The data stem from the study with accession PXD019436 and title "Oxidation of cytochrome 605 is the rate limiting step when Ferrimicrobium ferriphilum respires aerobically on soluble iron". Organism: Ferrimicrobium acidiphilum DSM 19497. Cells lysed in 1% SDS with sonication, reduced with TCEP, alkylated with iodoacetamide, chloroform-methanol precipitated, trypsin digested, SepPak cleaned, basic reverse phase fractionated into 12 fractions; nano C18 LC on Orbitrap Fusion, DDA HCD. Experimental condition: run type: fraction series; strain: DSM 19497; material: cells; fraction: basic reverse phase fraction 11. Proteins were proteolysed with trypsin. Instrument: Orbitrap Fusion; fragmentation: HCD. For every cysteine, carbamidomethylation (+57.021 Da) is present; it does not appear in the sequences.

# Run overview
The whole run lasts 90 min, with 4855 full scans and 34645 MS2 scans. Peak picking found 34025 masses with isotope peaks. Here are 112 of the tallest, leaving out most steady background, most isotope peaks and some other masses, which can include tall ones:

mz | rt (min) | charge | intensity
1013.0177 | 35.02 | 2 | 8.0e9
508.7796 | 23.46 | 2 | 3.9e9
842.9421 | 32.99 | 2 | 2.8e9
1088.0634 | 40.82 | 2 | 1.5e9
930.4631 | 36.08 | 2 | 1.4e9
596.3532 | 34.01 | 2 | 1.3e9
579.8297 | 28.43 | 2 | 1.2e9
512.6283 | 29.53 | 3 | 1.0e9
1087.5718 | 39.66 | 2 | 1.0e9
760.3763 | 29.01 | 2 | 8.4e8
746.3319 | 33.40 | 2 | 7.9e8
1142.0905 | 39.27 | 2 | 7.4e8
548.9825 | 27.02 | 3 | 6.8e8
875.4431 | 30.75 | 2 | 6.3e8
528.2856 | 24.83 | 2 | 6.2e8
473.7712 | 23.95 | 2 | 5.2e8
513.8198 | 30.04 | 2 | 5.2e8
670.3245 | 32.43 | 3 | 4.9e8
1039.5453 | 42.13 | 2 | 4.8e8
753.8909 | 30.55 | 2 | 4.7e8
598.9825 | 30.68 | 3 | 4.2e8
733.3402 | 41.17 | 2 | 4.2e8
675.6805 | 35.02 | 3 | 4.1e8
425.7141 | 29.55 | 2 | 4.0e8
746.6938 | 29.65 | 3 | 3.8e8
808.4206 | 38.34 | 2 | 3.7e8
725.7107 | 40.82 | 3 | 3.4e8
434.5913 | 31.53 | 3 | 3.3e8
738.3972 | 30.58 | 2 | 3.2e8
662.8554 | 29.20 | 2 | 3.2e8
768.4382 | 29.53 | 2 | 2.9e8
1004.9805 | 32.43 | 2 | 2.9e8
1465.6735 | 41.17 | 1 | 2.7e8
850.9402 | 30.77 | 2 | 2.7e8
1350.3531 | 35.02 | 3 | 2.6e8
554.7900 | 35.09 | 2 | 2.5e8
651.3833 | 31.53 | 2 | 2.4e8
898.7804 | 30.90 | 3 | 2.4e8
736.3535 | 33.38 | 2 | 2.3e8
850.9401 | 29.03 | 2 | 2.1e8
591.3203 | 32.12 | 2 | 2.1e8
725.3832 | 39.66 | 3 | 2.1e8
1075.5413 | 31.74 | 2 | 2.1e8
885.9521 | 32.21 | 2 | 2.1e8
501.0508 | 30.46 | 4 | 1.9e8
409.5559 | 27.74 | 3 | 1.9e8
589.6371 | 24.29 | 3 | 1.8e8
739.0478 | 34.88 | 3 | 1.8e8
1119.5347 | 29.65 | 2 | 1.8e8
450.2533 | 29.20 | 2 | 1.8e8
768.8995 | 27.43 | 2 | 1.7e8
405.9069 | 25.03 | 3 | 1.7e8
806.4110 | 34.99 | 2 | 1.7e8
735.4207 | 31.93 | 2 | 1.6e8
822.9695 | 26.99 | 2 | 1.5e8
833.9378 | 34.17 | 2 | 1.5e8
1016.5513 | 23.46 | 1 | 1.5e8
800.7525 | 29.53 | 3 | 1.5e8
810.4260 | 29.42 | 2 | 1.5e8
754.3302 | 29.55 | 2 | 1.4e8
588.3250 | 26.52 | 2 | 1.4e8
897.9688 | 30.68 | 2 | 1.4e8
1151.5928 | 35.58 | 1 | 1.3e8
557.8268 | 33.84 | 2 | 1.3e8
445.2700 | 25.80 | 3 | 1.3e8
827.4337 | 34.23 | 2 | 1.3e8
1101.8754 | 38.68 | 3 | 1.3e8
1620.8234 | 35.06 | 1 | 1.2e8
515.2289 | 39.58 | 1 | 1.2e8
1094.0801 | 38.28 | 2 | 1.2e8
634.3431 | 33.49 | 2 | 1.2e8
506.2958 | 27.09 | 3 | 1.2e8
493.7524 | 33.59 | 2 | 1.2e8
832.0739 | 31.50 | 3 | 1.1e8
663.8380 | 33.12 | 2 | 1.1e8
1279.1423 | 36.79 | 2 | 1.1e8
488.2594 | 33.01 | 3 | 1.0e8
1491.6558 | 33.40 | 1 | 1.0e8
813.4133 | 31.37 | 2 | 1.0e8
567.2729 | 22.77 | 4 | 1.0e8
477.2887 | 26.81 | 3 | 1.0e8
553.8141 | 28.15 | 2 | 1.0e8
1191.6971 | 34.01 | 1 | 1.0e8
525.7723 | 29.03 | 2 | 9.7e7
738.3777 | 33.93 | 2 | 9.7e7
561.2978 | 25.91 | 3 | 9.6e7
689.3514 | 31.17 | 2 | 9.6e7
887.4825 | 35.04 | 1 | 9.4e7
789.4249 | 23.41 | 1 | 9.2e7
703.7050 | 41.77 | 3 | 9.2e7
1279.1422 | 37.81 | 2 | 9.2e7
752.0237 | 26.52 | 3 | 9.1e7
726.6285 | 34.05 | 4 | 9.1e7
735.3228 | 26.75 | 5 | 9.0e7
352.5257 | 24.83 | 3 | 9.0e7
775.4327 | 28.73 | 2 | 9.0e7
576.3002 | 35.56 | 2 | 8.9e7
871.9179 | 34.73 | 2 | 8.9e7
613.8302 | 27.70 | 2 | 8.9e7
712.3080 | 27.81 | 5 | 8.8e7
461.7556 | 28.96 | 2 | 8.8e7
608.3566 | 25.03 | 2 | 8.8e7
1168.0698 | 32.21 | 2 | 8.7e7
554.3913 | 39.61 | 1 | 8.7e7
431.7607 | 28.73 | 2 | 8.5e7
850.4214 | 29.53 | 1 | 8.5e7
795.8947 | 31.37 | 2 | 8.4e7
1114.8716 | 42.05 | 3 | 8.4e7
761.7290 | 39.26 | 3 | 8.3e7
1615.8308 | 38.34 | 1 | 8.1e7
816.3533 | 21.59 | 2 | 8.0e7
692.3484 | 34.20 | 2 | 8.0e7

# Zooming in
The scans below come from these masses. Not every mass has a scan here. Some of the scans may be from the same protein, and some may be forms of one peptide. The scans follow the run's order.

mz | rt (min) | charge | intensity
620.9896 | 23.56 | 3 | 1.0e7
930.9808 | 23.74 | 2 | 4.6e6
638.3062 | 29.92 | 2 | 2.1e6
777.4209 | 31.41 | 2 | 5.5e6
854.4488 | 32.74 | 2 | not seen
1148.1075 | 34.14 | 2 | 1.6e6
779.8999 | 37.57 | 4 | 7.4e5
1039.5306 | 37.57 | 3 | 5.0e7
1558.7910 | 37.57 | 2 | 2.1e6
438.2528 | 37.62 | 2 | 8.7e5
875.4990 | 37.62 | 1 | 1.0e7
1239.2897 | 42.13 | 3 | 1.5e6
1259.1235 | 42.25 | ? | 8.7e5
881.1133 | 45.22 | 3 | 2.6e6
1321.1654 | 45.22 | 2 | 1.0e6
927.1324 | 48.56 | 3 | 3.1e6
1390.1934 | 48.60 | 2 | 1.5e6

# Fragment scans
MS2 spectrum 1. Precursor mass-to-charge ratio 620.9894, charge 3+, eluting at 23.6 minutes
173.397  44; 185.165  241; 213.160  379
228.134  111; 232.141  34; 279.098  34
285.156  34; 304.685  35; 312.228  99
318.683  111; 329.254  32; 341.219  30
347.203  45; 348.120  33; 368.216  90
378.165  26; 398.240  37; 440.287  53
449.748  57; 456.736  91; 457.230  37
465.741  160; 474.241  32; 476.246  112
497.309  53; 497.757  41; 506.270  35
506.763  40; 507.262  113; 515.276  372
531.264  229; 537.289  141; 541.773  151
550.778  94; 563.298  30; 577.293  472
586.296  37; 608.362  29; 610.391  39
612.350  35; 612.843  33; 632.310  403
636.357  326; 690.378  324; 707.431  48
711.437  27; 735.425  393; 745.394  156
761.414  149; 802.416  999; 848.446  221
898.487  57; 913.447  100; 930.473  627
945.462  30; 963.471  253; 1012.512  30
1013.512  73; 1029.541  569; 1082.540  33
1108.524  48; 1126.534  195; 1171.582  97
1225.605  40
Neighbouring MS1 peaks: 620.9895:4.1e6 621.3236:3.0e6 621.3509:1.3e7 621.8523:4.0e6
Candidates:
  RHGSVVVYDSALTETAR, 99%
Fragment assignments: YD internal (279.098), b(6)^2 (318.683), y(3) (347.203), b(7)^2 (368.216), VYD internal (378.165), b(8)^2 (449.748), y(4) (476.246), b(9)^2 (507.262), b(5) (537.289), b(10)-H2O^2 (541.773), b(10)^2 (550.778), y(5) (577.293), b(11)^2 (586.296), a(6) (608.362), b(6) (636.357), y(6) (690.378), a(7) (707.431), b(7) (735.425), y(7) (761.414), y(8) (848.446), b(8) (898.487), y(9)-H2O (945.462), y(9) (963.471), b(9) (1013.512), b(10)-H2O (1082.540), y(10)-H2O (1108.524), y(10) (1126.534), b(11) (1171.582), y(11) (1225.605)
Likely co-fragmented peptide: VIVQGLTGNQGR (2+, m/z 621.35): b(2) (213.160), y(2) (232.141), b(3) (312.228), b(4) (440.287), y(4) (474.241), b(5) (497.309), y(5) (531.264), b(6) (610.391), y(6) (632.310), b(7) (711.437), y(7) (745.394), y(8) (802.416), y(9) (930.473), y(10) (1029.541)

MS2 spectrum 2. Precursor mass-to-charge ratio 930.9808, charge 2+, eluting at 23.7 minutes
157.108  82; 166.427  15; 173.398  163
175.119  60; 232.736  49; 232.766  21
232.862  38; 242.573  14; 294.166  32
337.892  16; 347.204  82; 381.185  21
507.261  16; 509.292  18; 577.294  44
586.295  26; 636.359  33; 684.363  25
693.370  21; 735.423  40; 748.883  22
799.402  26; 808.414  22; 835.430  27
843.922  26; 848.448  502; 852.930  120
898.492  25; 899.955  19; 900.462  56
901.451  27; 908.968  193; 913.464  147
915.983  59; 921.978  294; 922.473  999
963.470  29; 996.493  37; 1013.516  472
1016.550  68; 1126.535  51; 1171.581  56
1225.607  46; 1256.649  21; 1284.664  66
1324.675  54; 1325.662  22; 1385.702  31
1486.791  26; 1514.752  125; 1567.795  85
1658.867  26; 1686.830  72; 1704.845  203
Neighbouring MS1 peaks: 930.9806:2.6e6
The same neutral mass as scan 1, at another charge and at about the same time. The peaks in common include that scan's b(11), b(11)^2, y(3), y(5), y(8), y(9), y(10) and y(11).
Candidates:
  RHGSVVVYDSALTETAR, 99%
Fragment assignments: y(1)-H2O (157.108), y(1) (175.119), b(2) (294.166), y(3) (347.204), HGSV internal (381.185), b(9)^2 (507.261), y(5) (577.294), b(11)^2 (586.295), b(6) (636.359), b(13)-H2O^2 (684.363), b(13)^2 (693.370), b(7) (735.423), b(14)-H2O^2 (748.883), b(15)-H2O^2 (799.402), b(15)^2 (808.414), b(16)^2 (843.922), y(8) (848.448), y(16)^2 (852.930), b(8) (898.492), prec-H2O^2 (921.978), prec-NH3^2 (922.473), y(9) (963.470), b(9)-NH3 (996.493), b(9) (1013.516), y(10) (1126.535), b(11) (1171.581), y(11) (1225.607), b(12) (1284.664), y(12) (1324.675), b(13) (1385.702), b(14) (1514.752), y(15) (1567.795), b(16) (1686.830), y(16) (1704.845)

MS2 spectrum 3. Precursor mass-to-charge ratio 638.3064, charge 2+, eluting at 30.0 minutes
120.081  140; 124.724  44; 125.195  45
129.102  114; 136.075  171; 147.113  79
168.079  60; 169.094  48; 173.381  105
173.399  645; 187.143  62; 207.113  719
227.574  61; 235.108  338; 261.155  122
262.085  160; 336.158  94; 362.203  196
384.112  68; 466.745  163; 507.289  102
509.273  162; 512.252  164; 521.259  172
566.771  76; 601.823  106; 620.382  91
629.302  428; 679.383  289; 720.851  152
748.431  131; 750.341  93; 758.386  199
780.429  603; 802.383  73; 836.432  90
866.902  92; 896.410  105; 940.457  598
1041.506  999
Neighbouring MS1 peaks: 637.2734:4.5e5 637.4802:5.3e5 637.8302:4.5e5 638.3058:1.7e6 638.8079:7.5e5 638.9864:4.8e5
Candidates:
  AYGGAYVVM[Oxidation]NSK, 60%
Fragment assignments: y(1)-H2O (129.102), imm. Y (136.075), y(1) (147.113), a(2) (207.113), b(2) (235.108), y(10)-H2O^2 (512.252), y(10)^2 (521.259), prec-H2O^2 (629.302), y(10) (1041.506)

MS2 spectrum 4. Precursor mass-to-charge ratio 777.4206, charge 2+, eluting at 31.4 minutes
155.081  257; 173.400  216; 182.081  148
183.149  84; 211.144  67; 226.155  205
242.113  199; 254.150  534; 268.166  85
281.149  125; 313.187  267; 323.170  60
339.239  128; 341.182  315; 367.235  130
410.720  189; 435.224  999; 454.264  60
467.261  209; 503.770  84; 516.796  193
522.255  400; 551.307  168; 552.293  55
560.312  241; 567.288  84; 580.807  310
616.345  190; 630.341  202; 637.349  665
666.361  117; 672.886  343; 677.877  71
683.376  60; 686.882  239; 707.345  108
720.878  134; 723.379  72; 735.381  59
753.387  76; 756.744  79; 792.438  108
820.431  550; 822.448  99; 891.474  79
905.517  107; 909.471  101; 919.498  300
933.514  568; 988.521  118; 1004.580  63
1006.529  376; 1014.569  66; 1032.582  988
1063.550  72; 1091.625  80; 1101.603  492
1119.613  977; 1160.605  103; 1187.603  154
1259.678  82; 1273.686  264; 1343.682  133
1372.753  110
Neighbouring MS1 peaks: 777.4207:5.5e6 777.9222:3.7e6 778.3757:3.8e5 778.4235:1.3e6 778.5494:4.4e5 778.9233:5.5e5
Candidates:
  LPGVSTQHIVSPGVY, 99%
Fragment assignments: PG internal (155.081), y(1) (182.081), a(2) (183.149), b(2) (211.144), SPG internal (242.113), PGV internal (254.150), b(3) (268.166), y(2) (281.149), a(4) (339.239), PGVS internal (341.182), b(4) (367.235), b(8)^2 (410.720), y(4) (435.224), b(5) (454.264), b(9)^2 (467.261), b(10)^2 (516.796), y(5) (522.255), b(11)-H2O^2 (551.307), b(11)^2 (560.312), b(13)^2 (637.349), b(14)-H2O^2 (677.877), b(7) (683.376), b(14)^2 (686.882), y(14)^2 (720.878), a(8) (792.438), b(8) (820.431), a(9) (905.517), b(9) (933.514), b(10)-H2O (1014.569), b(10) (1032.582), a(11) (1091.625), b(11)-H2O (1101.603), b(11) (1119.613), y(11) (1187.603), b(13) (1273.686), y(13) (1343.682), b(14) (1372.753)

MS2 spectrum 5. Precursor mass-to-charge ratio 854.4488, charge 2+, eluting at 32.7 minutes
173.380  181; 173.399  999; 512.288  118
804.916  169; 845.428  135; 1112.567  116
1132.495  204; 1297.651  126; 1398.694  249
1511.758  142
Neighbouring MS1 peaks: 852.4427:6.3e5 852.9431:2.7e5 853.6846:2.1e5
Candidates:
  VPLTNADSTYLTGLSR, 90%
Fragment assignments: y(15)^2 (804.916), prec-H2O^2 (845.428), y(10) (1112.567), y(12) (1297.651), y(13) (1398.694), y(14) (1511.758)

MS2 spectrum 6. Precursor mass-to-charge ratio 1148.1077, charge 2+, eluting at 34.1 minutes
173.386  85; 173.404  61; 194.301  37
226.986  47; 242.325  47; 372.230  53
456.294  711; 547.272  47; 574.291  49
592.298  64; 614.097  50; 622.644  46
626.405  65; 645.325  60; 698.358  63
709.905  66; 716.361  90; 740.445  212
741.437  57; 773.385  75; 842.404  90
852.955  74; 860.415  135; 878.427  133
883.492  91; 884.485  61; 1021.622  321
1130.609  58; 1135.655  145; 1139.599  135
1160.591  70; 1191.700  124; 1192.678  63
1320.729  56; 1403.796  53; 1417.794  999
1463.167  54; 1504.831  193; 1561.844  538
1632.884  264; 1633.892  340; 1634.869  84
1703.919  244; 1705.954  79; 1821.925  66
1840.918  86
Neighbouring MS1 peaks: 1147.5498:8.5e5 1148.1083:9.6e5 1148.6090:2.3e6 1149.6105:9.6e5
Candidates:
  FETTLAAGSPGQNPAINAVPAIR, 99%
Fragment assignments: y(4) (456.294), b(5)-H2O (574.291), b(5) (592.298), y(6) (626.405), b(6)-H2O (645.325), b(7)-H2O (716.361), y(7) (740.445), b(8)-H2O (773.385), b(9)-H2O (860.415), b(9) (878.427), y(10) (1021.622), y(11) (1135.655), prec-NH3^2 (1139.599), y(13) (1320.729), y(14) (1417.794), y(15) (1504.831), y(16) (1561.844), y(17) (1632.884), y(17)+i (1633.892), y(18) (1703.919), b(19)-H2O (1821.925)

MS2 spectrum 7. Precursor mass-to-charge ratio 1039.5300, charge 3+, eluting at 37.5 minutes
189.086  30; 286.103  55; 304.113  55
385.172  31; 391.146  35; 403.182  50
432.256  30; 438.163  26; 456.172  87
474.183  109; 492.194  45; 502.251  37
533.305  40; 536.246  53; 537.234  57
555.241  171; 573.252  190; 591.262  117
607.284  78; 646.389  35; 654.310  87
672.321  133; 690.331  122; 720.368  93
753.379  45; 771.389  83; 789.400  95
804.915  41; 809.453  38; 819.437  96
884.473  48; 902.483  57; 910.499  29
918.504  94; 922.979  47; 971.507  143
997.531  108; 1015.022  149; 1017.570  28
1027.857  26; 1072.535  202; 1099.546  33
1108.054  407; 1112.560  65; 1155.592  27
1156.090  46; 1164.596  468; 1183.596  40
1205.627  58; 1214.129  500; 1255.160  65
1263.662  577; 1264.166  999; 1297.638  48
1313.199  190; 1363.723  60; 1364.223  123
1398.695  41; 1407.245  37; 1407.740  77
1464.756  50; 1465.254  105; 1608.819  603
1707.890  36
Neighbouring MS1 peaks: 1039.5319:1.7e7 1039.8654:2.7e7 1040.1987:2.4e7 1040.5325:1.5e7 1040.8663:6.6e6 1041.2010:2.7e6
Compared with scan 5, this peptide measures about 1408.69 Da heavier. The peaks in common include that scan's y(10), y(12), y(13) and y(15)^2.
Candidates:
  STDSTVVVLADSPHVPLTNADSTYLTGLSR, 99%
Fragment assignments: b(2) (189.086), b(3)-H2O (286.103), b(3) (304.113), b(4) (391.146), DSTV internal (403.182), y(4) (432.256), b(5)-H2O (474.183), b(5) (492.194), y(5) (533.305), b(6)-H2O (573.252), b(6) (591.262), y(6) (646.389), b(7)-H2O (672.321), b(7) (690.331), b(8)-H2O (771.389), b(8) (789.400), y(15)^2 (804.915), y(7) (809.453), b(9)-H2O (884.473), b(9) (902.483), y(8) (910.499), y(17)^2 (922.979), y(18)^2 (971.507), y(9) (997.531), y(19)^2 (1015.022), y(20)^2 (1072.535), y(21)-NH3^2 (1099.546), y(21)^2 (1108.054), y(10) (1112.560), y(22)-H2O^2 (1155.592), y(22)-NH3^2 (1156.090), y(22)^2 (1164.596), y(11) (1183.596), y(23)-NH3^2 (1205.627), y(23)^2 (1214.129), y(24)-NH3^2 (1255.160), y(24)^2 (1263.662), y(24)^2+i (1264.166), y(12) (1297.638), y(25)^2 (1313.199), y(26)^2 (1363.723), y(26)^2+i (1364.223), y(13) (1398.695), y(27)^2 (1407.245), y(27)^2+i (1407.740), y(28)^2 (1464.756), y(28)^2+i (1465.254), y(15) (1608.819), y(16) (1707.890)

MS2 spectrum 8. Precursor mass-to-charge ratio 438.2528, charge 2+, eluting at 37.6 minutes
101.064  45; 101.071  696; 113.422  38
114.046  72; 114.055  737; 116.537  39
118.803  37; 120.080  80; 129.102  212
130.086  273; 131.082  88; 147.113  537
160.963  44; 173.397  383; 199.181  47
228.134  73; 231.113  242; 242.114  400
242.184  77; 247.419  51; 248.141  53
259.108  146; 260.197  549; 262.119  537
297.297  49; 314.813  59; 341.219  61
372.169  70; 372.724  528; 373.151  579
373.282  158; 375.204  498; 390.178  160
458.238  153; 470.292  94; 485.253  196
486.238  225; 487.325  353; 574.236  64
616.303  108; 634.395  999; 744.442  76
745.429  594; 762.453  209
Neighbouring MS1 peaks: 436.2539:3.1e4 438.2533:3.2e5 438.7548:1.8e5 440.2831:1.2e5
Candidates:
  [Acetyl]-AQFNLLK, 99%
Fragment assignments: imm. Q (101.071), b(1) (114.055), imm. F (120.080), y(1)-H2O (129.102), y(1)-NH3 (130.086), y(1) (147.113), NL internal (228.134), b(2) (242.114), y(2)-H2O (242.184), y(2) (260.197), FN internal (262.119), NLL internal (341.219), y(3) (373.282), FNL internal (375.204), QFN internal (390.178), y(4)-NH3 (470.292), y(4) (487.325), b(5) (616.303), y(5) (634.395), y(6)-NH3 (745.429), y(6) (762.453)

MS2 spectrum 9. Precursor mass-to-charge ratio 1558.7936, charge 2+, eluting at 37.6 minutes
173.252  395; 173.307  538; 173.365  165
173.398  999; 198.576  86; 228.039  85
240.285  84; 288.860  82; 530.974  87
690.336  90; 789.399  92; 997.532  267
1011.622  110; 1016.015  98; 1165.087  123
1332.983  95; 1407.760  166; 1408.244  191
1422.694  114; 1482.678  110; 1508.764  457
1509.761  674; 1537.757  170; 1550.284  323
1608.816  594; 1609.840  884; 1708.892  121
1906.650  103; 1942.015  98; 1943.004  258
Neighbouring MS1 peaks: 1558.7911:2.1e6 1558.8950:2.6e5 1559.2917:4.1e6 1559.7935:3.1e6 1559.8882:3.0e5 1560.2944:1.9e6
The same neutral mass as scan 7, at another charge and at about the same time. The peaks in common include that scan's b(7), b(8), y(9) and y(15).
Candidates:
  STDSTVVVLADSPHVPLTNADSTYLTGLSR, 60%
Fragment assignments: b(7) (690.336), b(8) (789.399), y(9) (997.532), b(15) (1508.764), b(15)+i (1509.761), prec-NH3^2 (1550.284), y(15) (1608.816), y(18) (1942.015)

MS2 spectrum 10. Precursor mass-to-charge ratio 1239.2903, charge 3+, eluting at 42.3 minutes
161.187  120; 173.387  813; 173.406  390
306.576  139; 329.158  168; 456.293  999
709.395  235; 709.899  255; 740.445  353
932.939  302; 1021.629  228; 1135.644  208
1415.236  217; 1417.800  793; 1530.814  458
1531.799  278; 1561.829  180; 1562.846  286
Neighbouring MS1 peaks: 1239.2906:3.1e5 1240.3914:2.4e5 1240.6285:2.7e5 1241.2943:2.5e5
Against scan 6, the neutral mass is about 1420.65 Da heavier. Shared peaks include scan 6's y(4), y(7), y(10), y(11), y(14) and y(16).
Candidates:
  ATSNYVSANGDEVLFETTLAAGSPGQNPAINAVPAIR, 60%
Fragment assignments: y(4) (456.293), y(14)^2 (709.395), y(14)^2+i (709.899), y(7) (740.445), y(10) (1021.629), y(11) (1135.644), y(14) (1417.800), y(31)-H2O^2 (1531.799), y(16) (1561.829)

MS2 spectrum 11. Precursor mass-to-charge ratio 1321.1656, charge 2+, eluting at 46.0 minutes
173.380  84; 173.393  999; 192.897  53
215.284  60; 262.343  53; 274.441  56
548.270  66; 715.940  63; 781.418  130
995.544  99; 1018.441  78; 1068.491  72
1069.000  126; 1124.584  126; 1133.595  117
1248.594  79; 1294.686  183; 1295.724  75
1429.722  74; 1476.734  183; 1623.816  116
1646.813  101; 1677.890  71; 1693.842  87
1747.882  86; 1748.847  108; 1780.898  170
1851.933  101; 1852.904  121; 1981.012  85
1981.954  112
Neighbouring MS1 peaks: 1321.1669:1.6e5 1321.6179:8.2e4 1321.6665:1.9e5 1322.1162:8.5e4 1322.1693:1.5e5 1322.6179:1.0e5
Candidates:
  IEFASLEASANDVAVETITLQYEK, 90%
Fragment assignments: b(5) (548.270), y(6) (781.418), y(8) (995.544), y(9) (1124.584), b(12) (1248.594), y(11) (1294.686), b(16) (1646.813), y(15) (1693.842), y(16) (1780.898), y(17) (1851.933), y(18) (1981.012)

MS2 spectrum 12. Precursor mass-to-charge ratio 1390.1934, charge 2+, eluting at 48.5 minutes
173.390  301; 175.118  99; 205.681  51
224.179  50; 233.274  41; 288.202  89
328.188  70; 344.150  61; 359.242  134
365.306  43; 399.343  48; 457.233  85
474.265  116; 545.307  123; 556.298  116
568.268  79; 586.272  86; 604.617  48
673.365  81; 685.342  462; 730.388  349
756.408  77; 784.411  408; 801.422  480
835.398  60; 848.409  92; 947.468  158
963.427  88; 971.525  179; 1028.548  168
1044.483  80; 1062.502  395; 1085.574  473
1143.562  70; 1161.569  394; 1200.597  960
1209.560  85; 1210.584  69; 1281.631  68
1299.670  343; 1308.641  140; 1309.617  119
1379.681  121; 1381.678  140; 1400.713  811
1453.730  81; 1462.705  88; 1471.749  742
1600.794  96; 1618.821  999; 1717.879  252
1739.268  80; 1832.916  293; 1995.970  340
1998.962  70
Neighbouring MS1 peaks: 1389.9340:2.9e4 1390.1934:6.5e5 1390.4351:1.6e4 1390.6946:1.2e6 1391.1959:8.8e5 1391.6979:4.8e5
Candidates:
  VVELDEVYDVFATVDGGGIAGQADAIR, 99%
Fragment assignments: y(1) (175.118), y(2) (288.202), b(3) (328.188), y(3) (359.242), VELD internal (457.233), y(4) (474.265), y(5) (545.307), b(5) (556.298), y(6) (673.365), b(6) (685.342), y(7) (730.388), b(7) (784.411), y(8) (801.422), b(8) (947.468), y(10) (971.525), y(11) (1028.548), b(9)-H2O (1044.483), b(9) (1062.502), y(12) (1085.574), b(10)-H2O (1143.562), b(10) (1161.569), y(13) (1200.597), y(14) (1299.670), b(11) (1308.641), b(12) (1379.681), prec-NH3^2 (1381.678), y(15) (1400.713), y(16)-H2O (1453.730), b(13)-H2O (1462.705), y(16) (1471.749), y(17)-H2O (1600.794), y(17) (1618.821), y(18) (1717.879), y(19) (1832.916), y(20) (1995.970)

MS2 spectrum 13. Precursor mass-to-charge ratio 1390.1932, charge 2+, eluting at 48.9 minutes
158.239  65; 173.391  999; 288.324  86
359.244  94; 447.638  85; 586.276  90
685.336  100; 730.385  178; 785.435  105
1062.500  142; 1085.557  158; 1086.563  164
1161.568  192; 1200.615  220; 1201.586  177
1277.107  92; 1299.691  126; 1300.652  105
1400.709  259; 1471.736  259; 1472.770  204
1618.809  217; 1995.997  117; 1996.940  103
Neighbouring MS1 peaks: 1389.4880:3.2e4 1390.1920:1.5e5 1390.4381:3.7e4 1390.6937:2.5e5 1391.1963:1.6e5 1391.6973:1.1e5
The same precursor as scan 12 and at about the same time. The peaks in common include scan 12's y(7), y(12), y(13), y(14), y(15), y(16), y(17) and y(20).
Candidates:
  VVELDEVYDVFATVDGGGIAGQADAIR, 90%
Fragment assignments: y(3) (359.244), b(6) (685.336), y(7) (730.385), b(9) (1062.500), y(12) (1085.557), y(12)+i (1086.563), b(10) (1161.568), y(13) (1200.615), y(14) (1299.691), y(15) (1400.709), y(16) (1471.736), y(17) (1618.809), y(20) (1995.997)

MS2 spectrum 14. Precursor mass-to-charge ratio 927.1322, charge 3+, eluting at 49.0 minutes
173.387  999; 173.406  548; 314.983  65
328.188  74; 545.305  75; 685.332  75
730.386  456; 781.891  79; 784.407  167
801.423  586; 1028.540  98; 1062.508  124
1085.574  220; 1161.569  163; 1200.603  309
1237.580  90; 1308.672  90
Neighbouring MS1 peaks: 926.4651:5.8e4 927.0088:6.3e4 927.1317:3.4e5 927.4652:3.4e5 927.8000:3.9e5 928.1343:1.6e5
Same neutral mass as scan 12, at another charge. Shared peaks include that scan's b(7), b(9), b(10), y(5), y(7), y(8), y(12) and y(13).
Candidates:
  VVELDEVYDVFATVDGGGIAGQADAIR, 90%
Fragment assignments: b(3) (328.188), y(5) (545.305), y(7) (730.386), b(7) (784.407), y(8) (801.423), b(9) (1062.508), y(12) (1085.574), b(10) (1161.569), y(13) (1200.603)

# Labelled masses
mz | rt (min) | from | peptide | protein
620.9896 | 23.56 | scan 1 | RHGSVVVYDSALTETAR | T4-like virus tail tube protein gp19 (A0A0D8FVS7)
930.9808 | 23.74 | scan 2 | RHGSVVVYDSALTETAR | T4-like virus tail tube protein gp19 (A0A0D8FVS7)
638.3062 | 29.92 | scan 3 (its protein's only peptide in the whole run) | AYGGAYVVM[Oxidation]NSK (uncertain) | accD52, if the peptide is right (rests on one peptide)
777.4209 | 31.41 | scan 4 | LPGVSTQHIVSPGVY | mmpL8
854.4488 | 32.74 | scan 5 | VPLTNADSTYLTGLSR | mmpL8
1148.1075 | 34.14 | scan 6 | FETTLAAGSPGQNPAINAVPAIR | mmpL8
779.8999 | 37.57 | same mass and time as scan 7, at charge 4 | STDSTVVVLADSPHVPLTNADSTYLTGLSR | mmpL8
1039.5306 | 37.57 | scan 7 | STDSTVVVLADSPHVPLTNADSTYLTGLSR | mmpL8
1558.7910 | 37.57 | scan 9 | STDSTVVVLADSPHVPLTNADSTYLTGLSR (uncertain) | mmpL8, if the peptide is right
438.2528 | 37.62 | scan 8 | [Acetyl]-AQFNLLK | T4-like virus tail tube protein gp19 (A0A0D8FVS7)
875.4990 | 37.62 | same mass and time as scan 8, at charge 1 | [Acetyl]-AQFNLLK | T4-like virus tail tube protein gp19 (A0A0D8FVS7)
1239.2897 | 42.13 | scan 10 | ATSNYVSANGDEVLFETTLAAGSPGQNPAINAVPAIR (uncertain) | mmpL8, if the peptide is right
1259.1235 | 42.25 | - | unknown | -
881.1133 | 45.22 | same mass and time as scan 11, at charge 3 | IEFASLEASANDVAVETITLQYEK | T4-like virus tail tube protein gp19 (A0A0D8FVS7)
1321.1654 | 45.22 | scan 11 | IEFASLEASANDVAVETITLQYEK | T4-like virus tail tube protein gp19 (A0A0D8FVS7)
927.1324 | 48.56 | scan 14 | VVELDEVYDVFATVDGGGIAGQADAIR | rpsI
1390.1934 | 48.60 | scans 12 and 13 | VVELDEVYDVFATVDGGGIAGQADAIR | rpsI

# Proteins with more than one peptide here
- Scans 1, 2, 8 and 11: 3 peptides of T4-like virus tail tube protein gp19 (FEAC_09130, A0A0D8FVS7). These scans cover residues 2-8, 105-121 and 132-155 of its 160 residues.
- Scans 4, 5, 6 and 7: 4 peptides of Membrane transport protein mmpL8 (mmpL8, A0A0D8FY34). These scans cover residues 68-97, 487-501 and 520-542 of its 782 residues. Scans 9 and 10 may belong here too.